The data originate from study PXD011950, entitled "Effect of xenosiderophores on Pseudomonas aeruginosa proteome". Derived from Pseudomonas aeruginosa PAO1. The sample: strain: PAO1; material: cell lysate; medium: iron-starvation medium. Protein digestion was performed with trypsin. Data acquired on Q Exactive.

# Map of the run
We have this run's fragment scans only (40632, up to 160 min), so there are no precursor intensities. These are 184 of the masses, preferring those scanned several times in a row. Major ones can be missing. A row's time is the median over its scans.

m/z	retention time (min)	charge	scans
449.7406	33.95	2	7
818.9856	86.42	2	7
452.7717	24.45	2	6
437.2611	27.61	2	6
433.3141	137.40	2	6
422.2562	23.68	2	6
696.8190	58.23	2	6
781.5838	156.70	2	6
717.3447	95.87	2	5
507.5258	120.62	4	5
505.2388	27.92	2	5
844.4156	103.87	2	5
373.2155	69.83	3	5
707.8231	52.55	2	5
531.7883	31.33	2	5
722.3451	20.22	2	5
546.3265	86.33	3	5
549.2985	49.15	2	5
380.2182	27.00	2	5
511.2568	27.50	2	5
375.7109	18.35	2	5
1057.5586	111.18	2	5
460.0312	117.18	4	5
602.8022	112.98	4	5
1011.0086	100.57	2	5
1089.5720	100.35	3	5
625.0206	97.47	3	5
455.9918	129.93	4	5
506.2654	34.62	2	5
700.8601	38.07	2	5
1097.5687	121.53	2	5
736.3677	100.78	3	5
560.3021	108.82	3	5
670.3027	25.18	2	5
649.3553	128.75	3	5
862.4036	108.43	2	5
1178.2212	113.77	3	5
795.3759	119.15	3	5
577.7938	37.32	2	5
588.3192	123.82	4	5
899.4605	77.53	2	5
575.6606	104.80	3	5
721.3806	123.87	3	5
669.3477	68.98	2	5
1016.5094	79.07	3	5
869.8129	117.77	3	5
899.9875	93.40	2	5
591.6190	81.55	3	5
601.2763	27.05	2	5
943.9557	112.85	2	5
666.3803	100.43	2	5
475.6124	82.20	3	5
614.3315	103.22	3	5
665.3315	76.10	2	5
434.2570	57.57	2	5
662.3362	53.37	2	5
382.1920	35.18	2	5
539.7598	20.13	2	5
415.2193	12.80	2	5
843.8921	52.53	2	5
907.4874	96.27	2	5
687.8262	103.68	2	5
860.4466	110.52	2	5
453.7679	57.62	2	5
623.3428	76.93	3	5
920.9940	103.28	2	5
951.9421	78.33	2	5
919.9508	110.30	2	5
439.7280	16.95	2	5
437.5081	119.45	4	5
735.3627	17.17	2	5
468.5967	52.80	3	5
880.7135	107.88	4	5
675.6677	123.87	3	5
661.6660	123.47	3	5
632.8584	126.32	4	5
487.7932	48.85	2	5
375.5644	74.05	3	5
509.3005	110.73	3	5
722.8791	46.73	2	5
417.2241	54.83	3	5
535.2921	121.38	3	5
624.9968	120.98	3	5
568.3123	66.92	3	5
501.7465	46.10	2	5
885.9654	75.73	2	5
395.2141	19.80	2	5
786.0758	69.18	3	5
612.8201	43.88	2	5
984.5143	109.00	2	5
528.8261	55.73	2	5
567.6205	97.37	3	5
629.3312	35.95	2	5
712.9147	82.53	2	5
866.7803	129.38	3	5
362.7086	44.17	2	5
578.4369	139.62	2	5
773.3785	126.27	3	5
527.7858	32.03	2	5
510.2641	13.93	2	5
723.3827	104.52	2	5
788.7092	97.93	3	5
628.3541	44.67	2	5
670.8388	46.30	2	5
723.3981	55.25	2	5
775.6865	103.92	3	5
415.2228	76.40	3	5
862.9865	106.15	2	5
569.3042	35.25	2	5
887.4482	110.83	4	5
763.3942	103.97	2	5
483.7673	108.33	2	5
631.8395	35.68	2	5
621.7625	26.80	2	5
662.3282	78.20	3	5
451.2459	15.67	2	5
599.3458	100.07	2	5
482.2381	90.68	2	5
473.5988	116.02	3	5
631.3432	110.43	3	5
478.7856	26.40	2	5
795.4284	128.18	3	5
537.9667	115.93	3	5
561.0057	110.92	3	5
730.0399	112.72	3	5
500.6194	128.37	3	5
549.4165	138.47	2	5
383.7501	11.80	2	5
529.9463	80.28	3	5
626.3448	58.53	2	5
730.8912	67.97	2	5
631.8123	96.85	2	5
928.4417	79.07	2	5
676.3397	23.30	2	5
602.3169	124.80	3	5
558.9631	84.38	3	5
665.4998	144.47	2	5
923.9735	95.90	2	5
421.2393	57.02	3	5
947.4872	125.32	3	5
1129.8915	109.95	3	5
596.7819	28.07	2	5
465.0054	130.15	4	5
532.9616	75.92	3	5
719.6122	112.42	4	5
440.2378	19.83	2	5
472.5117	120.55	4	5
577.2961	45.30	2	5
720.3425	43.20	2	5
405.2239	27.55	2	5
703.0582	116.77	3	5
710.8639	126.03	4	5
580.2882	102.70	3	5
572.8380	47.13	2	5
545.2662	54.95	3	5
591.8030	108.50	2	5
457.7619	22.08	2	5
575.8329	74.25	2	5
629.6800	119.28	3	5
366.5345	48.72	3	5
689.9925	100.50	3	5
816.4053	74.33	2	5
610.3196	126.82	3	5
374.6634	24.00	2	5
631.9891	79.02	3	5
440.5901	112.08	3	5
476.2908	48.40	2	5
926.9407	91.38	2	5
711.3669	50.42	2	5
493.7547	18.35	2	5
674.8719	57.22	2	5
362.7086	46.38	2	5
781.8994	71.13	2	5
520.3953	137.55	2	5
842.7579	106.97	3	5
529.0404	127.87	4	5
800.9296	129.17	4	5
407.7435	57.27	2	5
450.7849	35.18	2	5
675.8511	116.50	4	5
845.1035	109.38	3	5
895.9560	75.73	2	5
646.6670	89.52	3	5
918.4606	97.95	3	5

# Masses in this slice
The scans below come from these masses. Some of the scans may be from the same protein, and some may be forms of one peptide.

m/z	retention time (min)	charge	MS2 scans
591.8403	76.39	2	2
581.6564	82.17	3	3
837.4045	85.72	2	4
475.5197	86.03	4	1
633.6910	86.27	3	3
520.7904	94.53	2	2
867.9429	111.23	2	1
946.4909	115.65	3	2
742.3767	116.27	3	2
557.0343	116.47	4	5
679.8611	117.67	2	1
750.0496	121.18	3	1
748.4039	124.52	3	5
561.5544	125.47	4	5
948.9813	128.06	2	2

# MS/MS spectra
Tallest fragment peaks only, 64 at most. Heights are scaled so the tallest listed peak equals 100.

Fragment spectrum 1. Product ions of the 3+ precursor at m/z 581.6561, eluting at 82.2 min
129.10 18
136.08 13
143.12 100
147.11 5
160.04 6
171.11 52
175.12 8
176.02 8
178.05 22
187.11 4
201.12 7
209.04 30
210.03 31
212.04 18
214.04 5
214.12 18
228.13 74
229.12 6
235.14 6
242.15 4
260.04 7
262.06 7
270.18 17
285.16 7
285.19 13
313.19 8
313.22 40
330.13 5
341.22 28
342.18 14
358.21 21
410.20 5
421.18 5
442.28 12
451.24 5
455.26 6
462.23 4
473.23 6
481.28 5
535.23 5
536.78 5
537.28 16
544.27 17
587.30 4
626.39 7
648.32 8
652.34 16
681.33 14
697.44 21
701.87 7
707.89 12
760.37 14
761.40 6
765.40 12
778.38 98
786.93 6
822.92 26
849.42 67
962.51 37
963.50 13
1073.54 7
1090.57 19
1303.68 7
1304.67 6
Peptide candidates:
#1 AVGLVGGVQLAPHADGPGK (very strong)
Source protein: Probable pyridoxal-dependent aminotransferase (PA5313, Q9HTP1)
Fragment assignments:
m/z 143.12: a2
m/z 778.38: y8
m/z 228.13: b3
m/z 849.42: y9
m/z 171.11: b2
m/z 313.22: a4
m/z 962.51: y10
m/z 341.22: b4
m/z 358.21: y4
m/z 1090.57: y11
m/z 214.12: int VGG
m/z 129.10: y1-H2O
m/z 544.27: y6
m/z 270.18: int VGL
m/z 537.28: y11-NH3++
m/z 652.34: y14++
m/z 681.33: y7
m/z 342.18: int GGVQ
m/z 760.37: y8-H2O
m/z 313.19: int QLA
m/z 285.16: int GVQ
m/z 701.87: y15++
m/z 1073.54: y11-NH3
m/z 1303.68: y14
m/z 473.23: y5
m/z 786.93: y17++
m/z 147.11: y1
m/z 536.78: y11-H2O++
m/z 421.18: int PHAD
m/z 187.11: y2-NH3
m/z 242.15: int QL

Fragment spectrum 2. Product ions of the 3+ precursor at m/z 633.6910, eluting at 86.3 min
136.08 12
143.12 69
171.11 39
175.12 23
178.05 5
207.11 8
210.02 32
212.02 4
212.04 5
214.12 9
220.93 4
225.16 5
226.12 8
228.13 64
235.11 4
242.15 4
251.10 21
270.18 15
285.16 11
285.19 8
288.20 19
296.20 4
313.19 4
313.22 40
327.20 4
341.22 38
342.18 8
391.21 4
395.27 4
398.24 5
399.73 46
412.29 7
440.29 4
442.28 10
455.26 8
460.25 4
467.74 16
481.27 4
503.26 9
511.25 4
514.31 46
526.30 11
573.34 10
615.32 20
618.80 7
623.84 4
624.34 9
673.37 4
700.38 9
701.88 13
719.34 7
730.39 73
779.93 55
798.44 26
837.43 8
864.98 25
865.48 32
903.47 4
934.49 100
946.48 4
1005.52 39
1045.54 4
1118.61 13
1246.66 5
Compared with scan 1, the neutral mass is about 156.10 Da heavier. The peaks in common include scan 1's b2, b3 and b4. Moved by the same mass: that scan's y4 to 514.31 (y5 here), y6 to 700.38 (y7 here), y7 to 837.43 (y8 here), y8 to 934.49 (y9 here), y9 to 1005.52 (y10 here).
Peptide candidates:
#1 AVGLVGGVQLAPHADGPGKR (very strong)
Source protein: Probable pyridoxal-dependent aminotransferase (PA5313, Q9HTP1)
Fragment assignments:
m/z 934.49: y9
m/z 730.39: y15++
m/z 143.12: a2
m/z 228.13: b3
m/z 779.93: y16++
m/z 514.31: y5
m/z 313.22: a4
m/z 1005.52: y10
m/z 171.11: b2
m/z 341.22: b4
m/z 865.48: y18++ isotope
m/z 864.98: y18++
m/z 175.12: y1
m/z 615.32: y12-NH3++
m/z 467.74: y9++
m/z 270.18: int VGL
m/z 1118.61: y11
m/z 701.88: y14++
m/z 285.16: int GVQ
m/z 214.12: int VGG
m/z 503.26: y10++
m/z 700.38: y7
m/z 342.18: y7-NH3++
m/z 837.43: y8
m/z 412.29: a5
m/z 1246.66: y12
m/z 398.24: int GVQL
m/z 623.84: y12++
m/z 327.20: int GLVG
m/z 440.29: b5
m/z 313.19: int QLA
m/z 673.37: y13++
m/z 242.15: int QL

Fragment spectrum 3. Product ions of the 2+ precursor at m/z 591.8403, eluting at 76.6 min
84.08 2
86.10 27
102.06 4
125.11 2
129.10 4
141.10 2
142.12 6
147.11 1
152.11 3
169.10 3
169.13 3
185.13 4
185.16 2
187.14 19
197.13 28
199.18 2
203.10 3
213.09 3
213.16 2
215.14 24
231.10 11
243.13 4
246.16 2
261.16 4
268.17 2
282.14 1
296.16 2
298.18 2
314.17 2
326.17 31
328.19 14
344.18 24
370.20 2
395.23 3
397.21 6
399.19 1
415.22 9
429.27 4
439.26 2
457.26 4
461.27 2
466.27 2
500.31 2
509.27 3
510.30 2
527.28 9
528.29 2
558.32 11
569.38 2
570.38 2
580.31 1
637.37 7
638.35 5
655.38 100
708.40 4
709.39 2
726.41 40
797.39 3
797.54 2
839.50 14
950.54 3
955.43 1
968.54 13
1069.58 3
Peptide candidates:
#1 LTEIAPPSLNK (very strong)
Source protein: Probable pyridoxal-dependent aminotransferase (PA5313, Q9HTP1)
Fragment assignments:
m/z 655.38: y6
m/z 726.41: y7
m/z 326.17: b3-H2O
m/z 197.13: b2-H2O
m/z 86.10: Imm-L/I
m/z 344.18: b3
m/z 215.14: b2
m/z 187.14: a2
m/z 328.19: y6++
m/z 839.50: y8
m/z 968.54: y9
m/z 231.10: int TE
m/z 558.32: y5
m/z 415.22: int TEIA
m/z 637.37: y6-H2O
m/z 638.35: y6-NH3
m/z 457.26: b4
m/z 102.06: Imm-E
m/z 429.27: a4
m/z 243.13: int EI
m/z 129.10: y1-H2O
m/z 708.40: y7-H2O
m/z 261.16: y2
m/z 185.13: int IA
m/z 213.09: int TE-H2O
m/z 509.27: int PPSLN
m/z 1069.58: y10
m/z 203.10: int TE-CO
m/z 395.23: int PPSL
m/z 169.10: int AP
m/z 709.39: y7-NH3
m/z 141.10: int AP-CO
m/z 296.16: int EIA-H2O
m/z 298.18: int PSL
m/z 461.27: y4
m/z 314.17: int EIA
m/z 439.26: b4-H2O
m/z 84.08: Imm-K-NH3
m/z 147.11: y1
m/z 282.14: int PPS

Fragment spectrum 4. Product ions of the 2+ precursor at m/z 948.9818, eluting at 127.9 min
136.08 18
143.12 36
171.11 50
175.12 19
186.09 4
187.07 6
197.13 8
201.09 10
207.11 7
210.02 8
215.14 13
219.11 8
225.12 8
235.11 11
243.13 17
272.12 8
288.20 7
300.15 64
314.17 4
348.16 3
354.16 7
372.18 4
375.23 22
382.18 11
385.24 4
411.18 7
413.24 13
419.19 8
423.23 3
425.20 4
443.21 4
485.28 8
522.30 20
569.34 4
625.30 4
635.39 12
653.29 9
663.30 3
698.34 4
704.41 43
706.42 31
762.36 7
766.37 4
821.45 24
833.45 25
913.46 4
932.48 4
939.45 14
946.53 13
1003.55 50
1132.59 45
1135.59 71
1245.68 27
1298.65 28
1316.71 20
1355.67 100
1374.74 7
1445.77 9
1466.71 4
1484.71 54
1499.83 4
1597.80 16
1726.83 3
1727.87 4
Peptide candidates:
#1 AVELEGYWQDALFSLR (very strong)
Source protein: Probable pyridoxal-dependent aminotransferase (PA5313, Q9HTP1)
Fragment assignments:
m/z 1355.67: y11
m/z 1135.59: y9
m/z 300.15: b3
m/z 1484.71: y12
m/z 171.11: b2
m/z 143.12: a2
m/z 706.42: y6
m/z 1298.65: y10
m/z 821.45: y7
m/z 375.23: y3
m/z 522.30: y4
m/z 175.12: y1
m/z 136.08: Imm-Y
m/z 243.13: int EL
m/z 1597.80: y13
m/z 215.14: int EL-CO
m/z 413.24: b4
m/z 635.39: y5
m/z 225.12: int EL-H2O
m/z 762.36: b7
m/z 354.16: int ELE-H2O
m/z 288.20: y2
m/z 187.07: int EG
m/z 932.48: y8-NH3
m/z 385.24: a4
m/z 1466.71: y12-H2O
m/z 372.18: int ELE
m/z 913.46: y15++
m/z 1726.83: y14
Probably co-isolated: AYFAEALEGLEPALFTR (2+), giving b2 235.11, b3 382.18, y3 423.23, b6 653.29, y6 704.41, b7 766.37, y7 833.45, y8 946.53, y9 1003.55, y10 1132.59, y11 1245.68, y12 1316.71

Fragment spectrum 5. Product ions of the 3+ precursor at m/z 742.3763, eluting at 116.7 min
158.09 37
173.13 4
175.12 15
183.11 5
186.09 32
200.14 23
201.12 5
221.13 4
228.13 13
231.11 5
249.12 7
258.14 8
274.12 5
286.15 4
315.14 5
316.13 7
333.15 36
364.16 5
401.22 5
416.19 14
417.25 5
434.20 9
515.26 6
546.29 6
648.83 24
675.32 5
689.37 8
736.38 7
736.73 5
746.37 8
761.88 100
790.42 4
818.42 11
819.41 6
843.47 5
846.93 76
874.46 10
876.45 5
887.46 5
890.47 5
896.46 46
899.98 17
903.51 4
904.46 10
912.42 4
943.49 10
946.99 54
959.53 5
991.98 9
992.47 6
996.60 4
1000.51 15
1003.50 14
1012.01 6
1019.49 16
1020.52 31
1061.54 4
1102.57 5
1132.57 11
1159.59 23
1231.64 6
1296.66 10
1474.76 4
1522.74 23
Peptide candidates:
#1 NAFTVGLPEHGVEKAEELER (very strong)
Source protein: Probable pyridoxal-dependent aminotransferase (PA5313, Q9HTP1)
Fragment assignments:
m/z 761.88: y13++
m/z 846.93: y15++
m/z 946.99: y17++
m/z 896.46: y16++
m/z 158.09: a2
m/z 333.15: b3
m/z 186.09: b2
m/z 1020.52: y18++
m/z 648.83: y11++
m/z 1159.59: y10
m/z 200.14: int KA
m/z 1522.74: y13
m/z 175.12: y1
m/z 416.19: b4-H2O
m/z 1003.50: y8
m/z 818.42: y14++
m/z 1296.66: y11
m/z 874.46: y7
m/z 434.20: b4
m/z 746.37: y6
m/z 258.14: int EK
m/z 316.13: b3-NH3
m/z 249.12: int FT
m/z 546.29: y4
m/z 515.26: b5-H2O
m/z 1012.01: y18-NH3++
m/z 417.25: y3
m/z 675.32: y5
m/z 315.14: b3-H2O
m/z 183.11: int TV-H2O
m/z 1102.57: y9
m/z 231.11: int FT-H2O
m/z 201.12: int TV
m/z 364.16: int PEH
m/z 887.46: y16-H2O++
m/z 221.13: int FT-CO
m/z 286.15: y2-H2O
m/z 173.13: int TV-CO
Probably co-isolated: NLNSPNLDKVIDNTGTWGIR (3+), giving b2 228.13, y6 689.37, y7 790.42, y8 904.46, y9 1019.49, y10 1132.57, y11 1231.64, y13 1474.76

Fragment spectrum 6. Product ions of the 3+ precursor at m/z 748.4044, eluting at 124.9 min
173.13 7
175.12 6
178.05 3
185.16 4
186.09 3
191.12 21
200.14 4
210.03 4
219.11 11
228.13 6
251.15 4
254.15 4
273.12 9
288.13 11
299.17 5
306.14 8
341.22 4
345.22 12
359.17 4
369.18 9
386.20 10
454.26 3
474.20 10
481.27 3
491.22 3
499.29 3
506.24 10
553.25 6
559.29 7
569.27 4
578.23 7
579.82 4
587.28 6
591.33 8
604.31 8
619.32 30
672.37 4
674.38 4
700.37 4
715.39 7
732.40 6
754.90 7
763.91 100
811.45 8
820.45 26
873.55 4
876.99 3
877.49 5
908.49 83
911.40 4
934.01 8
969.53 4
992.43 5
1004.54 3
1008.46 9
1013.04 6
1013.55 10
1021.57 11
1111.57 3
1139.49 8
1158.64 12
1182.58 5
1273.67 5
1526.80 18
Peptide candidates:
#1 AFSANLLPGVDHLPHTLDVAR (very strong)
Source protein: Probable pyridoxal-dependent aminotransferase (PA5313, Q9HTP1)
Fragment assignments:
m/z 763.91: y14++
m/z 908.49: y8
m/z 619.32: int PGVDHL
m/z 820.45: y15++
m/z 191.12: a2
m/z 1526.80: y14
m/z 345.22: y3
m/z 1158.64: y10
m/z 219.11: b2
m/z 288.13: b3-H2O
m/z 1021.57: y9
m/z 386.20: int SANL
m/z 506.24: int PGVDH
m/z 474.20: b5-NH3
m/z 1013.55: y19++ isotope
m/z 369.18: int PGVD
m/z 273.12: int SAN
m/z 604.31: b6
m/z 306.14: b3
m/z 934.01: y17++
m/z 811.45: y7
m/z 754.90: y14-H2O++
m/z 228.13: int NL
m/z 1013.04: y19++
m/z 175.12: y1
m/z 587.28: b6-NH3
m/z 299.17: int ANL
m/z 200.14: int NL-CO
m/z 579.82: y10++
m/z 251.15: int HL
m/z 254.15: int PGV
m/z 969.53: y18++
m/z 341.22: int NLL
m/z 674.38: y6
m/z 359.17: b4-H2O
m/z 700.37: b7-NH3
m/z 876.99: y16++
m/z 186.09: int AN
m/z 491.22: b5

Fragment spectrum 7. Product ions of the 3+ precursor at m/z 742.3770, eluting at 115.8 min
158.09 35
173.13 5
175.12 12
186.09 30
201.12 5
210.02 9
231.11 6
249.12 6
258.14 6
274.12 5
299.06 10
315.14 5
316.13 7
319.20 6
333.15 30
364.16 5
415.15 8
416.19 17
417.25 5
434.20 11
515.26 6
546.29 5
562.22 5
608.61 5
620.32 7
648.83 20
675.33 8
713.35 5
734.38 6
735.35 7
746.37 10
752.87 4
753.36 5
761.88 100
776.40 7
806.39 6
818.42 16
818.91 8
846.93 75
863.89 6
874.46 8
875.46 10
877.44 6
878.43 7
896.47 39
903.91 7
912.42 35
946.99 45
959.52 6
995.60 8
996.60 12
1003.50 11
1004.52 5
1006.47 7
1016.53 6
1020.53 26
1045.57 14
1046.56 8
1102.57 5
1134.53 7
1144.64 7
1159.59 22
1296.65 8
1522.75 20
Same precursor as scan 5. Shared peaks include that scan's y11++, y13, y13++, y14++, y15++, y16++, y17++ and y18++.
Peptide candidates:
#1 NAFTVGLPEHGVEKAEELER (very strong)
Source protein: Probable pyridoxal-dependent aminotransferase (PA5313, Q9HTP1)
Fragment assignments:
m/z 761.88: y13++
m/z 846.93: y15++
m/z 946.99: y17++
m/z 896.47: y16++
m/z 158.09: a2
m/z 186.09: b2
m/z 333.15: b3
m/z 1020.53: y18++
m/z 1159.59: y10
m/z 648.83: y11++
m/z 1522.75: y13
m/z 416.19: b4-H2O
m/z 818.42: y14++
m/z 175.12: y1
m/z 1003.50: y8
m/z 434.20: b4
m/z 746.37: y6
m/z 1296.65: y11
m/z 874.46: y7
m/z 675.33: y5
m/z 316.13: b3-NH3
m/z 249.12: int FT
m/z 258.14: int EK
m/z 231.11: int FT-H2O
m/z 515.26: b5-H2O
m/z 713.35: y12++
m/z 417.25: y3
m/z 364.16: int PEH
m/z 546.29: y4
m/z 201.12: int TV
m/z 315.14: b3-H2O
m/z 753.36: y13-NH3++
m/z 173.13: int TV-CO
m/z 1102.57: y9
m/z 752.87: y13-H2O++

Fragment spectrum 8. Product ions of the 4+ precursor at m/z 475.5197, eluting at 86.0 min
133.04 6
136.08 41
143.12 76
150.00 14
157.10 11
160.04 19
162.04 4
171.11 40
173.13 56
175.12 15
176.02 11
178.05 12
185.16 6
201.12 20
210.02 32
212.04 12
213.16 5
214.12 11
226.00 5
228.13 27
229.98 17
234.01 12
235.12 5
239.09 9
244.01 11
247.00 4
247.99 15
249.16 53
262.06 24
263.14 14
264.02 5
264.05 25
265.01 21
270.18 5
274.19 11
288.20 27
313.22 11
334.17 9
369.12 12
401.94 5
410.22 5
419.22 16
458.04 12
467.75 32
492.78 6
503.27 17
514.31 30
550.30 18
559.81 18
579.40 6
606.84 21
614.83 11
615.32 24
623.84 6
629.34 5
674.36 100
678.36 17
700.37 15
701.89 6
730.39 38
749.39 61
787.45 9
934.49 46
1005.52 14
Same neutral mass as scan 2, in a different charge state and at about the same time. The peaks in common include scan 2's y5, y7, y9, y9++, y10, y10++, y12++ and y15++.
Peptide candidates:
#1 AVGLVGGVQLAPHADGPGKR (very strong)
Source protein: Probable pyridoxal-dependent aminotransferase (PA5313, Q9HTP1)
Fragment assignments:
m/z 143.12: a2
m/z 934.49: y9
m/z 171.11: b2
m/z 730.39: y15++
m/z 467.75: y9++
m/z 514.31: y5
m/z 228.13: b3
m/z 615.32: y12-NH3++
m/z 559.81: y11++
m/z 503.27: y10++
m/z 419.22: y8++
m/z 700.37: y7
m/z 175.12: y1
m/z 1005.52: y10
m/z 614.83: y12-H2O++
m/z 214.12: int VGG
m/z 623.84: y12++
m/z 629.34: y6
m/z 270.18: int VGL

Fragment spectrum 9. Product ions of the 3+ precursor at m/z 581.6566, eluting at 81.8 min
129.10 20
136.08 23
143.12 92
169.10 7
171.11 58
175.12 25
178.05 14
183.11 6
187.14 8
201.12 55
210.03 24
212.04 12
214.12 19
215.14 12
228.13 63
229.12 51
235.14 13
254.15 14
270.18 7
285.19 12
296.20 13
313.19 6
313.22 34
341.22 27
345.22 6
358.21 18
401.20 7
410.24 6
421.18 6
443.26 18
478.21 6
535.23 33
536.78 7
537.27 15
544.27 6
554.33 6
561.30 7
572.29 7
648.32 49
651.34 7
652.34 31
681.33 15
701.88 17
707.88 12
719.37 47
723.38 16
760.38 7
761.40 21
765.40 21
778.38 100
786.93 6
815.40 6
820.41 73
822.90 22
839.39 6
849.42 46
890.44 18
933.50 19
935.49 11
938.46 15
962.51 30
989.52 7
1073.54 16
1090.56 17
Same precursor as scan 1 and at about the same time. Shared peaks include scan 1's y7, y8, y9, y10, y11, y14++, y15++ and y17++.
Peptide candidates:
#1 AVGLVGGVQLAPHADGPGK (very strong)
Source protein: Probable pyridoxal-dependent aminotransferase (PA5313, Q9HTP1)
Fragment assignments:
m/z 778.38: y8
m/z 143.12: a2
m/z 228.13: b3
m/z 171.11: b2
m/z 849.42: y9
m/z 313.22: a4
m/z 652.34: y14++
m/z 962.51: y10
m/z 341.22: b4
m/z 129.10: y1-H2O
m/z 214.12: int VGG
m/z 358.21: y4
m/z 1090.56: y11
m/z 701.88: y15++
m/z 1073.54: y11-NH3
m/z 537.27: y11-NH3++
m/z 681.33: y7
m/z 270.18: int VGL
m/z 760.38: y8-H2O
m/z 536.78: y11-H2O++
m/z 169.10: int AP
m/z 421.18: int PHAD
m/z 313.19: int QLA
m/z 554.33: b7
m/z 786.93: y17++
m/z 410.24: int QLAP
m/z 544.27: y6

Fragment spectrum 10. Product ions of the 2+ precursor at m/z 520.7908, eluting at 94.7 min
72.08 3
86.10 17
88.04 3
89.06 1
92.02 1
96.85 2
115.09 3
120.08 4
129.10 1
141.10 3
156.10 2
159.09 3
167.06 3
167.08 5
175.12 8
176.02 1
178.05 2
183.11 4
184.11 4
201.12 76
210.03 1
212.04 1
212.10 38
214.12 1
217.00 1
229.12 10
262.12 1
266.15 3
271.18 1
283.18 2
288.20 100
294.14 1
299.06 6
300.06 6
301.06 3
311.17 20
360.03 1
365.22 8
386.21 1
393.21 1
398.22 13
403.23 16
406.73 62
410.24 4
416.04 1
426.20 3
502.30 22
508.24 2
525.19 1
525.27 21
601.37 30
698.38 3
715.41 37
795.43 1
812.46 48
Peptide candidates:
#1 DLPNVVDIR (very strong)
Source protein: Probable pyridoxal-dependent aminotransferase (PA5313, Q9HTP1)
Fragment assignments:
m/z 288.20: y2
m/z 201.12: a2
m/z 406.73: y7++
m/z 812.46: y7
m/z 212.10: int PN
m/z 715.41: y6
m/z 601.37: y5
m/z 502.30: y4
m/z 525.27: int PNVVD
m/z 311.17: int PNV
m/z 86.10: Imm-L/I
m/z 403.23: y3
m/z 398.22: y7-NH3++
m/z 229.12: b2
m/z 175.12: y1
m/z 184.11: int PN-CO
m/z 410.24: int PNVV
m/z 698.38: y6-NH3
m/z 88.04: a1
m/z 72.08: Imm-V
m/z 795.43: y7-NH3
m/z 214.12: int NV
m/z 271.18: y2-NH3

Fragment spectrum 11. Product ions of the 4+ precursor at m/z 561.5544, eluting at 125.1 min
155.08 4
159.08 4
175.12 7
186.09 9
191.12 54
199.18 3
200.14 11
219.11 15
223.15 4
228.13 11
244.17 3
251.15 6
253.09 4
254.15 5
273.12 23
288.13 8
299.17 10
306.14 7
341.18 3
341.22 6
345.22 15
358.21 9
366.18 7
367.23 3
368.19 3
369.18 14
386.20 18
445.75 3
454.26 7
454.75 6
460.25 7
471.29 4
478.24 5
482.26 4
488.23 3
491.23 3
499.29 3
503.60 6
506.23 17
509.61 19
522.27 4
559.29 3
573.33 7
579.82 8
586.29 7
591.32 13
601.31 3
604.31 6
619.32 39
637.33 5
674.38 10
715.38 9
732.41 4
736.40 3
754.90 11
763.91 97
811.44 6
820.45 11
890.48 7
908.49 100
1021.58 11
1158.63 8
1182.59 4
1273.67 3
Same neutral mass as scan 6, at another charge and at about the same time. Recurring here: that scan's y6, y7, y8, y9, y10, y10++, y14++ and y15++.
Peptide candidates:
#1 AFSANLLPGVDHLPHTLDVAR (very strong)
Source protein: Probable pyridoxal-dependent aminotransferase (PA5313, Q9HTP1)
Fragment assignments:
m/z 908.49: y8
m/z 763.91: y14++
m/z 191.12: a2
m/z 619.32: int PGVDHL
m/z 273.12: int SAN
m/z 509.61: y14+++
m/z 386.20: int SANL
m/z 506.23: int PGVDH
m/z 345.22: y3
m/z 219.11: b2
m/z 369.18: int PGVD
m/z 754.90: y14-H2O++
m/z 1021.58: y9
m/z 200.14: int NL-CO
m/z 820.45: y15++
m/z 228.13: int NL
m/z 674.38: y6
m/z 299.17: int ANL
m/z 715.38: y13++
m/z 186.09: int AN
m/z 579.82: y10++
m/z 1158.63: y10
m/z 288.13: b3-H2O
m/z 175.12: y1
m/z 366.18: int DHL
m/z 573.33: y5
m/z 460.25: y4
m/z 586.29: b6-H2O
m/z 306.14: b3
m/z 890.48: y8-H2O
m/z 341.22: int NLL
m/z 251.15: int HL
m/z 454.75: y8++
m/z 604.31: b6
m/z 811.44: y7
m/z 254.15: int PGV
m/z 637.33: y11++
m/z 159.08: int SA
m/z 253.09: int DH
m/z 223.15: int HL-CO
m/z 155.08: int PG
m/z 445.75: y8-H2O++
m/z 1273.67: y11
m/z 491.23: b5
m/z 367.23: int LPGV

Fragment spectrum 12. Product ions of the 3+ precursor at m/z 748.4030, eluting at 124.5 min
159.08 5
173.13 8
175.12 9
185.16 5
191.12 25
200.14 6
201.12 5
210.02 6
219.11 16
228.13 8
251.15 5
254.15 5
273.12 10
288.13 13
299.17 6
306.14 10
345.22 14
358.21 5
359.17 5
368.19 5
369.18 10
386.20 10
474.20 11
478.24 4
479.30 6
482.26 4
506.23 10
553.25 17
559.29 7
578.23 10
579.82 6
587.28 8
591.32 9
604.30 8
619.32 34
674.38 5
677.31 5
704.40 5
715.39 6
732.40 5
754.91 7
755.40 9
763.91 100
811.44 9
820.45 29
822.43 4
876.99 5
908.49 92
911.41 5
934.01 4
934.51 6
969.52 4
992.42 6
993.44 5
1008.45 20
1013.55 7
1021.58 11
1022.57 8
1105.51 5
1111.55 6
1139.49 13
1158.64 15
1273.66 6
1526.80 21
Same neutral mass as scan 11, in a different charge state. Shared peaks include that scan's y7, y8, y9, y10, y10++, y11, y14++ and y15++.
Peptide candidates:
#1 AFSANLLPGVDHLPHTLDVAR (very strong)
Source protein: Probable pyridoxal-dependent aminotransferase (PA5313, Q9HTP1)
Fragment assignments:
m/z 763.91: y14++
m/z 908.49: y8
m/z 619.32: int PGVDHL
m/z 820.45: y15++
m/z 191.12: a2
m/z 1526.80: y14
m/z 219.11: b2
m/z 1158.64: y10
m/z 345.22: y3
m/z 288.13: b3-H2O
m/z 1021.58: y9
m/z 474.20: b5-NH3
m/z 386.20: int SANL
m/z 506.23: int PGVDH
m/z 369.18: int PGVD
m/z 306.14: b3
m/z 273.12: int SAN
m/z 175.12: y1
m/z 755.40: y14-H2O++ isotope
m/z 811.44: y7
m/z 587.28: b6-NH3
m/z 604.30: b6
m/z 228.13: int NL
m/z 754.91: y14-H2O++
m/z 299.17: int ANL
m/z 1273.66: y11
m/z 200.14: int NL-CO
m/z 579.82: y10++
m/z 934.51: y17++ isotope
m/z 876.99: y16++
m/z 251.15: int HL
m/z 254.15: int PGV
m/z 359.17: b4-H2O
m/z 159.08: int SA
m/z 674.38: y6
m/z 969.52: y18++
m/z 934.01: y17++

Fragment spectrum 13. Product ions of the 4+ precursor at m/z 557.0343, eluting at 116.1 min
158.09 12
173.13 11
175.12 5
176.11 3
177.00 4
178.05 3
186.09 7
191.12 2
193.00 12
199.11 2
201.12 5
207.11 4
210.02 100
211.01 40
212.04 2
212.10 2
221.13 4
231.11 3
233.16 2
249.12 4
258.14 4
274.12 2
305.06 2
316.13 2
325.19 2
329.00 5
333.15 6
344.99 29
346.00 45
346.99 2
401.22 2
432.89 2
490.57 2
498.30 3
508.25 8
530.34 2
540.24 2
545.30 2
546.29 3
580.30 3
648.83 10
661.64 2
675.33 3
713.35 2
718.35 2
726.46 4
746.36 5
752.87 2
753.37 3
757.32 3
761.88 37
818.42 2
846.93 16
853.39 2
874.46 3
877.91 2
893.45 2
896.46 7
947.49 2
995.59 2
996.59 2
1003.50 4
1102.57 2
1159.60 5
Same neutral mass as scan 5, at another charge. Recurring here: scan 5's y8, y9, y10, y11++, y13++, y14++, y15++ and y16++.
Peptide candidates:
#1 NAFTVGLPEHGVEKAEELER (very strong)
Source protein: Probable pyridoxal-dependent aminotransferase (PA5313, Q9HTP1)
Fragment assignments:
m/z 761.88: y13++
m/z 846.93: y15++
m/z 158.09: a2
m/z 648.83: y11++
m/z 508.25: y13+++
m/z 896.46: y16++
m/z 186.09: b2
m/z 333.15: b3
m/z 175.12: y1
m/z 1159.60: y10
m/z 746.36: y6
m/z 258.14: int TVG
m/z 1003.50: y8
m/z 546.29: y4
m/z 675.33: y5
m/z 874.46: y7
m/z 753.37: y13-H2O++ isotope
m/z 580.30: y10++
m/z 713.35: y12++
m/z 1102.57: y9
m/z 316.13: b3-NH3
m/z 432.89: y11+++
m/z 818.42: y14++
m/z 752.87: y13-H2O++

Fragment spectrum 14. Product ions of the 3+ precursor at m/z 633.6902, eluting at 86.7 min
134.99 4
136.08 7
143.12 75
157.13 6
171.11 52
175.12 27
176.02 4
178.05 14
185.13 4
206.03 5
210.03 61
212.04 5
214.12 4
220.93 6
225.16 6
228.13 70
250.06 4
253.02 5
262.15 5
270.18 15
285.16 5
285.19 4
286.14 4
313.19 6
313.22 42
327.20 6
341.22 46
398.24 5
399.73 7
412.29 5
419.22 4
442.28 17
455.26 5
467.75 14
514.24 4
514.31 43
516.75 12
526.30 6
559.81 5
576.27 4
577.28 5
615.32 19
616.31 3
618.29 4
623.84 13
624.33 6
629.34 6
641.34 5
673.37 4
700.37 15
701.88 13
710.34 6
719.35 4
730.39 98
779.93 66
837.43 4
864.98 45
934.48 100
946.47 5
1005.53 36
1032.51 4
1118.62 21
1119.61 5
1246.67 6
Same neutral mass as scan 8, at another charge. Recurring here: that scan's y7, y8++, y9, y9++, y10, y11++, y12++ and y15++.
Peptide candidates:
#1 AVGLVGGVQLAPHADGPGKR (very strong)
Source protein: Probable pyridoxal-dependent aminotransferase (PA5313, Q9HTP1)
Fragment assignments:
m/z 934.48: y9
m/z 730.39: y15++
m/z 143.12: a2
m/z 228.13: b3
m/z 779.93: y16++
m/z 171.11: b2
m/z 341.22: b4
m/z 864.98: y18++
m/z 514.31: y5
m/z 313.22: a4
m/z 1005.53: y10
m/z 175.12: y1
m/z 615.32: y12-NH3++
m/z 700.37: y7
m/z 270.18: int VGL
m/z 467.75: y9++
m/z 623.84: y12++
m/z 701.88: y14++
m/z 313.19: int QLA
m/z 157.13: int LA-CO
m/z 1246.67: y12
m/z 629.34: y6
m/z 327.20: int GLVG
m/z 285.16: int GVQ
m/z 398.24: int GVQL
m/z 559.81: y11++
m/z 837.43: y8
m/z 214.12: int VGG
m/z 673.37: y13++
m/z 185.13: int LA
m/z 419.22: y8++

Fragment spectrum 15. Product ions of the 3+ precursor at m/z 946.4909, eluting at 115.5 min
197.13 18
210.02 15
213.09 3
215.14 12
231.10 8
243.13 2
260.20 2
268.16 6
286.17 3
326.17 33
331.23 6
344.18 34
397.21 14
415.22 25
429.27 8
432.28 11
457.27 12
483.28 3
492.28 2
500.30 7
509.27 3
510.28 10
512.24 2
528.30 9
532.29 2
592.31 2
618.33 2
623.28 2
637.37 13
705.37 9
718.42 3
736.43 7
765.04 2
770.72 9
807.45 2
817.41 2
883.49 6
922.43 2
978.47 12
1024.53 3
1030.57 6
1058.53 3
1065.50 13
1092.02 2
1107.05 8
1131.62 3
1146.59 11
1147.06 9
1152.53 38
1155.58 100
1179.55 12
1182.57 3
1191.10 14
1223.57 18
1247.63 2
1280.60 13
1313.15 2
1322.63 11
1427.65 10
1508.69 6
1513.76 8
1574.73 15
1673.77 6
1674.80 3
Relative to scan 3, the neutral mass is about 1654.78 Da heavier. Shared peaks include scan 3's b2, b3 and b4. Moved by the same mass, divided by the ion's charge: that scan's y6++ to 1155.58 (y22++ here).
Peptide candidates:
#1 LTEIAPPSLNKVFFTNSGSESADTALK (very strong)
Source protein: Probable pyridoxal-dependent aminotransferase (PA5313, Q9HTP1)
Fragment assignments:
m/z 1155.58: y22++
m/z 344.18: b3
m/z 326.17: b3-H2O
m/z 415.22: int TEIA
m/z 197.13: b2-H2O
m/z 1574.73: y15
m/z 1191.10: y23++
m/z 1280.60: y13
m/z 1065.50: y11
m/z 637.37: int PPSLNK
m/z 978.47: y10
m/z 457.27: b4
m/z 215.14: b2
m/z 1179.55: y12
m/z 1146.59: y22-H2O++
m/z 432.28: y4
m/z 1427.65: y14
m/z 510.28: b5-H2O
m/z 1147.06: y22-NH3++
m/z 528.30: b5
m/z 705.37: y7
m/z 429.27: a4
m/z 1107.05: y21++
m/z 231.10: int TE
m/z 500.30: a5
m/z 268.16: int TAL-H2O
m/z 1673.77: y16
m/z 331.23: y3
m/z 213.09: int TE-H2O
m/z 286.17: int TAL
m/z 1058.53: y20++
m/z 509.27: int PPSLN
m/z 1182.57: y23-NH3++
m/z 260.20: y2
m/z 1247.63: y24++
m/z 243.13: int EI

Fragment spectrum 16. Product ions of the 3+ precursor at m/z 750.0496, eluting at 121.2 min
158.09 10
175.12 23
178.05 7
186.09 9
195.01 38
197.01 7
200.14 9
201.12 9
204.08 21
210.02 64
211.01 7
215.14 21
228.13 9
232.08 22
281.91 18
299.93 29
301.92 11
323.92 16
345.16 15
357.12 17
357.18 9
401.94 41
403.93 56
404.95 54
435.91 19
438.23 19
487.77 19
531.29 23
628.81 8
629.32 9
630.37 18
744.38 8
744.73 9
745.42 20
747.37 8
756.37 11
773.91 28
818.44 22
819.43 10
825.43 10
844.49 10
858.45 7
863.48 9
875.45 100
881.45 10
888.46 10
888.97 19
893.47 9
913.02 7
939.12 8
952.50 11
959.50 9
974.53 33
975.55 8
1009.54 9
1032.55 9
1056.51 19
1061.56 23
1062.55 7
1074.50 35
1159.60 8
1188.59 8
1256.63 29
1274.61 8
Peptide candidates:
#1 ELGYHGVGFGGLSVGGMVNNRK (strong)
Source protein: Probable pyridoxal-dependent aminotransferase (PA5313, Q9HTP1)
Fragment assignments:
m/z 875.45: y8
m/z 1074.50: b11
m/z 974.53: y9
m/z 1256.63: b13-H2O
m/z 1061.56: y10
m/z 531.29: y4
m/z 818.44: y7
m/z 215.14: a2
m/z 1056.51: b11-H2O
m/z 438.23: y8++
m/z 487.77: y9++
m/z 630.37: y5
m/z 756.37: b7
m/z 893.47: y18++
m/z 228.13: int GGL
m/z 1274.61: b13
m/z 744.38: b16++
m/z 628.81: b13-H2O++

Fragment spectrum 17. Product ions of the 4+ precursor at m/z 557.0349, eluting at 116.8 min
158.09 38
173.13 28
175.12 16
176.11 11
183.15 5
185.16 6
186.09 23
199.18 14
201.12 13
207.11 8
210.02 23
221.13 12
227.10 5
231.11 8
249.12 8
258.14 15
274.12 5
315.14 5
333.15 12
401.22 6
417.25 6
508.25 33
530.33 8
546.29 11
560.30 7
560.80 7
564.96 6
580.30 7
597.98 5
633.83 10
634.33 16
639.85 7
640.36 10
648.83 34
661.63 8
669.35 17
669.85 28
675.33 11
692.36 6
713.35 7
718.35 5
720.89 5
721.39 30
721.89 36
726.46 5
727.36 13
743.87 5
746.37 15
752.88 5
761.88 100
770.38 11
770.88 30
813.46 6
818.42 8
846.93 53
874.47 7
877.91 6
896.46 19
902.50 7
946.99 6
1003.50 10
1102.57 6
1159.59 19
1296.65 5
Same neutral mass as scan 7, at another charge. Shared peaks include scan 7's y11, y11++, y12++, y13++, y14++, y15++, y16++ and y17++.
Peptide candidates:
#1 NAFTVGLPEHGVEKAEELER (very strong)
Source protein: Probable pyridoxal-dependent aminotransferase (PA5313, Q9HTP1)
Fragment assignments:
m/z 761.88: y13++
m/z 846.93: y15++
m/z 158.09: a2
m/z 648.83: y11++
m/z 508.25: y13+++
m/z 173.13: int TV-CO
m/z 186.09: b2
m/z 896.46: y16++
m/z 1159.59: y10
m/z 175.12: y1
m/z 258.14: int EK
m/z 746.37: y6
m/z 201.12: int TV
m/z 221.13: int FT-CO
m/z 333.15: b3
m/z 675.33: y5
m/z 546.29: y4
m/z 1003.50: y8
m/z 249.12: int FT
m/z 818.42: y14++
m/z 231.11: int FT-H2O
m/z 874.47: y7
m/z 713.35: y12++
m/z 580.30: y10++
m/z 564.96: y15+++
m/z 417.25: y3
m/z 1102.57: y9
m/z 946.99: y17++
m/z 1296.65: y11
m/z 227.10: int PE
m/z 752.88: y13-H2O++
m/z 597.98: y16+++
m/z 315.14: b3-H2O

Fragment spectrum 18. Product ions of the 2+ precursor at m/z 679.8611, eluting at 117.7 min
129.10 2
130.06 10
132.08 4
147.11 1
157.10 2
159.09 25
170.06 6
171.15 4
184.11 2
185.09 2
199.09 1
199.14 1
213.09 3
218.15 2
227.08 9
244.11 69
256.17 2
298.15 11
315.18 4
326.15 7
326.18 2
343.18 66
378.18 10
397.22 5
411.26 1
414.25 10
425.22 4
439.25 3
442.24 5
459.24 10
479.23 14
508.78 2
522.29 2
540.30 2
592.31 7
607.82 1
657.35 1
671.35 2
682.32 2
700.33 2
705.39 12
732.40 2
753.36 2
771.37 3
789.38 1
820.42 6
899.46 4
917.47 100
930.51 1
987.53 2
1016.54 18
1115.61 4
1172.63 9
Peptide candidates:
#1 WGVVPDLLTC[Carbamidomethyl]AK (very strong)
Source protein: Probable pyridoxal-dependent aminotransferase (PA5313, Q9HTP1)
Fragment assignments:
m/z 917.47: y8
m/z 244.11: b2
m/z 343.18: b3
m/z 159.09: Imm-W
m/z 1016.54: y9
m/z 479.23: y4
m/z 705.39: y6
m/z 459.24: y8++
m/z 378.18: y3
m/z 414.25: a4
m/z 1172.63: y11
m/z 592.31: y5
m/z 820.42: y7
m/z 442.24: b4
m/z 1115.61: y10
m/z 315.18: a3
m/z 171.15: int VV-CO
m/z 899.46: y8-H2O
m/z 213.09: int PD
m/z 439.25: int PDLL
m/z 671.35: prec-NH3++
m/z 256.17: int GVV
m/z 129.10: y1-H2O
m/z 157.10: int GV
m/z 700.33: int PDLLTC[Carbamidomethyl]
m/z 508.78: y9++
m/z 540.30: int PDLLT
m/z 218.15: y2
m/z 185.09: int PD-CO
m/z 147.11: y1
m/z 199.14: int VV

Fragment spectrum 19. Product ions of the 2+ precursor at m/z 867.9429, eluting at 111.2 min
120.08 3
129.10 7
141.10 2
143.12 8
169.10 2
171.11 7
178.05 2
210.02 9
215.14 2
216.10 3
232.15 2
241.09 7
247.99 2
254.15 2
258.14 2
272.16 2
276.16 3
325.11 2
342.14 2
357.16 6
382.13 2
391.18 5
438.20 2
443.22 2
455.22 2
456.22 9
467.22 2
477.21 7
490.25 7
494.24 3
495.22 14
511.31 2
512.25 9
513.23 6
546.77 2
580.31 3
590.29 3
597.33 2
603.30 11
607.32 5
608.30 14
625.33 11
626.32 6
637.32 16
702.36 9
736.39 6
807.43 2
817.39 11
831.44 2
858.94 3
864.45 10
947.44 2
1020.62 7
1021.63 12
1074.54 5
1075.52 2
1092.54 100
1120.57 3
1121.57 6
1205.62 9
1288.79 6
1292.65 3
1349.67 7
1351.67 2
Peptide candidates:
#1 GLTNGSIPMGAVFVDEK (very strong)
Source protein: Probable pyridoxal-dependent aminotransferase (PA5313, Q9HTP1)
Fragment assignments:
m/z 1092.54: y10
m/z 637.32: y5
m/z 625.33: b7-H2O
m/z 603.30: int PMGAVF
m/z 864.45: y8
m/z 1205.62: y11
m/z 456.22: int PMGAV
m/z 512.25: b6-H2O
m/z 143.12: a2
m/z 490.25: y4
m/z 171.11: b2
m/z 1349.67: y13
m/z 129.10: y1-H2O
m/z 357.16: int PMGA
m/z 736.39: y6
m/z 513.23: b6-NH3
m/z 391.18: y3
m/z 276.16: y2
m/z 120.08: Imm-F
m/z 1292.65: y12
m/z 216.10: int TN
m/z 858.94: prec-H2O++
m/z 546.77: y10++
m/z 272.16: b3
m/z 443.22: b5
m/z 254.15: b3-H2O
m/z 258.14: y2-H2O
m/z 807.43: y7
m/z 215.14: int LT

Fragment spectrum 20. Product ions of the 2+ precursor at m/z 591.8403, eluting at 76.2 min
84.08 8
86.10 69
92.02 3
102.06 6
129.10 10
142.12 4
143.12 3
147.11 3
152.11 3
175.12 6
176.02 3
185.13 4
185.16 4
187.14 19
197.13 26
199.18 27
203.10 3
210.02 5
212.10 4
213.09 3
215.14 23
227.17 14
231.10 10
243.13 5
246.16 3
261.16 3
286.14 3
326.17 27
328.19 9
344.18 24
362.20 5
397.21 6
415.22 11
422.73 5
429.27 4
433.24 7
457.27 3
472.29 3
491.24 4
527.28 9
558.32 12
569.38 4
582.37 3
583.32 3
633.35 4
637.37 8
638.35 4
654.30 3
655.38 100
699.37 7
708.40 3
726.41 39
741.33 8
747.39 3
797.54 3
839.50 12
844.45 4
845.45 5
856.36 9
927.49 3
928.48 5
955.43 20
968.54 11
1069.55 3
The same precursor as scan 3 and at about the same time. The peaks in common include scan 3's y1, y2, y5, y6, y6++, y7, y8 and y9.
Peptide candidates:
#1 LTEIAPPSLNK (very strong)
Source protein: Probable pyridoxal-dependent aminotransferase (PA5313, Q9HTP1)
Fragment assignments:
m/z 655.38: y6
m/z 86.10: Imm-L/I
m/z 726.41: y7
m/z 326.17: b3-H2O
m/z 197.13: b2-H2O
m/z 344.18: b3
m/z 215.14: b2
m/z 187.14: a2
m/z 839.50: y8
m/z 558.32: y5
m/z 415.22: int TEIA
m/z 968.54: y9
m/z 129.10: y1-H2O
m/z 231.10: int TE
m/z 328.19: y6++
m/z 84.08: Imm-K-NH3
m/z 637.37: y6-H2O
m/z 102.06: Imm-E
m/z 243.13: int EI
m/z 638.35: y6-NH3
m/z 185.13: int IA
m/z 429.27: a4
m/z 457.27: b4
m/z 261.16: y2
m/z 147.11: y1
m/z 213.09: int TE-H2O
m/z 203.10: int TE-CO
m/z 708.40: y7-H2O
Probably co-isolated: IIVDSYGGMAR (2+), giving y1 175.12, b2 227.17, y2 246.16, y5 491.24, y6 654.30, y7 741.33, y8 856.36, y9 955.43

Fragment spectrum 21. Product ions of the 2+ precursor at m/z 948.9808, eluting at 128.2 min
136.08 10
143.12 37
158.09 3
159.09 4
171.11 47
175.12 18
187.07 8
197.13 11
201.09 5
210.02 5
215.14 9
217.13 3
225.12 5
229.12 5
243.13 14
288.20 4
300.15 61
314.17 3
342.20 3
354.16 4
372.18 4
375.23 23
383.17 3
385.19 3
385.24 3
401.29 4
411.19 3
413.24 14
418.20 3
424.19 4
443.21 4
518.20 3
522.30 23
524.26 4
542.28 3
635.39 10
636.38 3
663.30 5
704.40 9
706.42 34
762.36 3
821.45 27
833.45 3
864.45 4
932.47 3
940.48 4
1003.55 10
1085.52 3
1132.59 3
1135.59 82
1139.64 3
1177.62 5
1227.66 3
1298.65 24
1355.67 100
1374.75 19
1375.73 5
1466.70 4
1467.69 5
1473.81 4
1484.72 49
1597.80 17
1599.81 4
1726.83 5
Same precursor as scan 4 and at about the same time. The peaks in common include scan 4's y6, y7, y9, y10, y11, y12, y13 and y14.
Peptide candidates:
#1 AVELEGYWQDALFSLR (very strong)
Source protein: Probable pyridoxal-dependent aminotransferase (PA5313, Q9HTP1)
Fragment assignments:
m/z 1355.67: y11
m/z 1135.59: y9
m/z 300.15: b3
m/z 1484.72: y12
m/z 171.11: b2
m/z 143.12: a2
m/z 706.42: y6
m/z 821.45: y7
m/z 1298.65: y10
m/z 375.23: y3
m/z 522.30: y4
m/z 175.12: y1
m/z 1597.80: y13
m/z 243.13: int EL
m/z 413.24: b4
m/z 635.39: y5
m/z 136.08: Imm-Y
m/z 215.14: int EL-CO
m/z 187.07: int EG
m/z 1726.83: y14
m/z 225.12: int EL-H2O
m/z 229.12: int VE
m/z 1467.69: y12-NH3
m/z 159.09: Imm-W
m/z 288.20: y2
m/z 1466.70: y12-H2O
m/z 354.16: int ELE-H2O
m/z 372.18: int ELE
m/z 524.26: b5-H2O
m/z 158.09: y1-NH3
m/z 762.36: b7
m/z 342.20: int VEL
m/z 542.28: b5
m/z 385.24: a4

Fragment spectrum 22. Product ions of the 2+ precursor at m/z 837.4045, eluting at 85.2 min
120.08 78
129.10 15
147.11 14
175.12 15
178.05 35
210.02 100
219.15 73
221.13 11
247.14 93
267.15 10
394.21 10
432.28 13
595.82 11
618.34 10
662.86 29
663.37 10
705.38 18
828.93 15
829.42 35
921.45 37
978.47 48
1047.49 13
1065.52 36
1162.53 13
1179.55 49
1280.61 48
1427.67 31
Relative to scan 15, this peptide measures about 1163.66 Da lighter. Shared peaks include that scan's y4, y7, y10, y11, y12, y13 and y14.
Peptide candidates:
#1 VFFTNSGSESADTALK (very strong)
Source protein: Probable pyridoxal-dependent aminotransferase (PA5313, Q9HTP1)
Fragment assignments:
m/z 247.14: b2
m/z 120.08: Imm-F
m/z 219.15: a2
m/z 1179.55: y12
m/z 1280.61: y13
m/z 978.47: y10
m/z 921.45: y9
m/z 1065.52: y11
m/z 1427.67: y14
m/z 705.38: y7
m/z 129.10: y1-H2O
m/z 147.11: y1
m/z 1047.49: y11-H2O
m/z 432.28: y4
m/z 1162.53: y12-NH3
m/z 394.21: b3
m/z 618.34: y6

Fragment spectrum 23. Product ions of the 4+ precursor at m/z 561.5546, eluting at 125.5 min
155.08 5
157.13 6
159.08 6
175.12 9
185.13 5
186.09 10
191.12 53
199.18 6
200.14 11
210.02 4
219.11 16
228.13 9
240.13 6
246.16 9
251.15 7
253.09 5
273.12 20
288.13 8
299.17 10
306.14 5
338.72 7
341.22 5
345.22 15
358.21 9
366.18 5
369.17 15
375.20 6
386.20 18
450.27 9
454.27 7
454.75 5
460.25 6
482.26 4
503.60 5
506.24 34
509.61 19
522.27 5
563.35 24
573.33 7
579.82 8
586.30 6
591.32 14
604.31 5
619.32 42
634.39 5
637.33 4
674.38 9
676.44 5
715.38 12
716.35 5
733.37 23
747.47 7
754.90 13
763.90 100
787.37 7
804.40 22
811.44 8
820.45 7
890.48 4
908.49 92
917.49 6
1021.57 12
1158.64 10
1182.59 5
The same precursor as scan 11 and at about the same time. Recurring here: scan 11's y9, y10, y10++, y11++, y13++, y14++, y14+++ and y15++.
Peptide candidates:
#1 AFSANLLPGVDHLPHTLDVAR (very strong)
Source protein: Probable pyridoxal-dependent aminotransferase (PA5313, Q9HTP1)
Fragment assignments:
m/z 763.90: y14++
m/z 908.49: y8
m/z 191.12: a2
m/z 619.32: int PGVDHL
m/z 506.24: int PGVDH
m/z 273.12: int SAN
m/z 509.61: y14+++
m/z 386.20: int SANL
m/z 219.11: b2
m/z 345.22: y3
m/z 369.17: int PGVD
m/z 754.90: y14-H2O++
m/z 715.38: y13++
m/z 1021.57: y9
m/z 200.14: int NL-CO
m/z 299.17: int ANL
m/z 186.09: int AN
m/z 1158.64: y10
m/z 175.12: y1
m/z 228.13: int NL
m/z 246.16: y2
m/z 674.38: y6
m/z 579.82: y10++
m/z 811.44: y7
m/z 288.13: b3-H2O
m/z 573.33: y5
m/z 820.45: y15++
m/z 251.15: int HL
m/z 586.30: b6-H2O
m/z 159.08: int SA
m/z 460.25: y4
m/z 253.09: int DH
m/z 604.31: b6
m/z 341.22: int NLL
m/z 306.14: b3
m/z 366.18: int DHL
m/z 454.75: y8++
m/z 155.08: int PG
m/z 890.48: y8-H2O
m/z 637.33: y11++

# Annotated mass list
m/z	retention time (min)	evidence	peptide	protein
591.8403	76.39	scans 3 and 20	LTEIAPPSLNK	Probable pyridoxal-dependent aminotransferase (Q9HTP1)
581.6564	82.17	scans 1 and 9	AVGLVGGVQLAPHADGPGK	Probable pyridoxal-dependent aminotransferase (Q9HTP1)
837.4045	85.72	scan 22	VFFTNSGSESADTALK	Probable pyridoxal-dependent aminotransferase (Q9HTP1)
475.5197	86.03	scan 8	AVGLVGGVQLAPHADGPGKR	Probable pyridoxal-dependent aminotransferase (Q9HTP1)
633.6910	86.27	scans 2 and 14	AVGLVGGVQLAPHADGPGKR	Probable pyridoxal-dependent aminotransferase (Q9HTP1)
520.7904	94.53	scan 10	DLPNVVDIR	Probable pyridoxal-dependent aminotransferase (Q9HTP1)
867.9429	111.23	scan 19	GLTNGSIPMGAVFVDEK	Probable pyridoxal-dependent aminotransferase (Q9HTP1)
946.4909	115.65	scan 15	LTEIAPPSLNKVFFTNSGSESADTALK	Probable pyridoxal-dependent aminotransferase (Q9HTP1)
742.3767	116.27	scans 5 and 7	NAFTVGLPEHGVEKAEELER	Probable pyridoxal-dependent aminotransferase (Q9HTP1)
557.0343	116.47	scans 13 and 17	NAFTVGLPEHGVEKAEELER	Probable pyridoxal-dependent aminotransferase (Q9HTP1)
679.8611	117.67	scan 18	WGVVPDLLTC[Carbamidomethyl]AK	Probable pyridoxal-dependent aminotransferase (Q9HTP1)
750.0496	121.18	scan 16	ELGYHGVGFGGLSVGGMVNNRK	Probable pyridoxal-dependent aminotransferase (Q9HTP1)
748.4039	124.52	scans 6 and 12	AFSANLLPGVDHLPHTLDVAR	Probable pyridoxal-dependent aminotransferase (Q9HTP1)
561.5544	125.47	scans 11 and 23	AFSANLLPGVDHLPHTLDVAR	Probable pyridoxal-dependent aminotransferase (Q9HTP1)
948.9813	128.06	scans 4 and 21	AVELEGYWQDALFSLR	Probable pyridoxal-dependent aminotransferase (Q9HTP1)

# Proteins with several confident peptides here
- Scans 1, 2, 3, 4, 5, 6, 7, 8, 9, 10, 11, 12, 13, 14, 15, 16, 17, 18, 19, 20, 21, 22 and 23: 12 peptides of Probable pyridoxal-dependent aminotransferase (PA5313, Q9HTP1). These scans cover residues 98-124, 145-207, 274-302 and 349-393 of its 444 residues.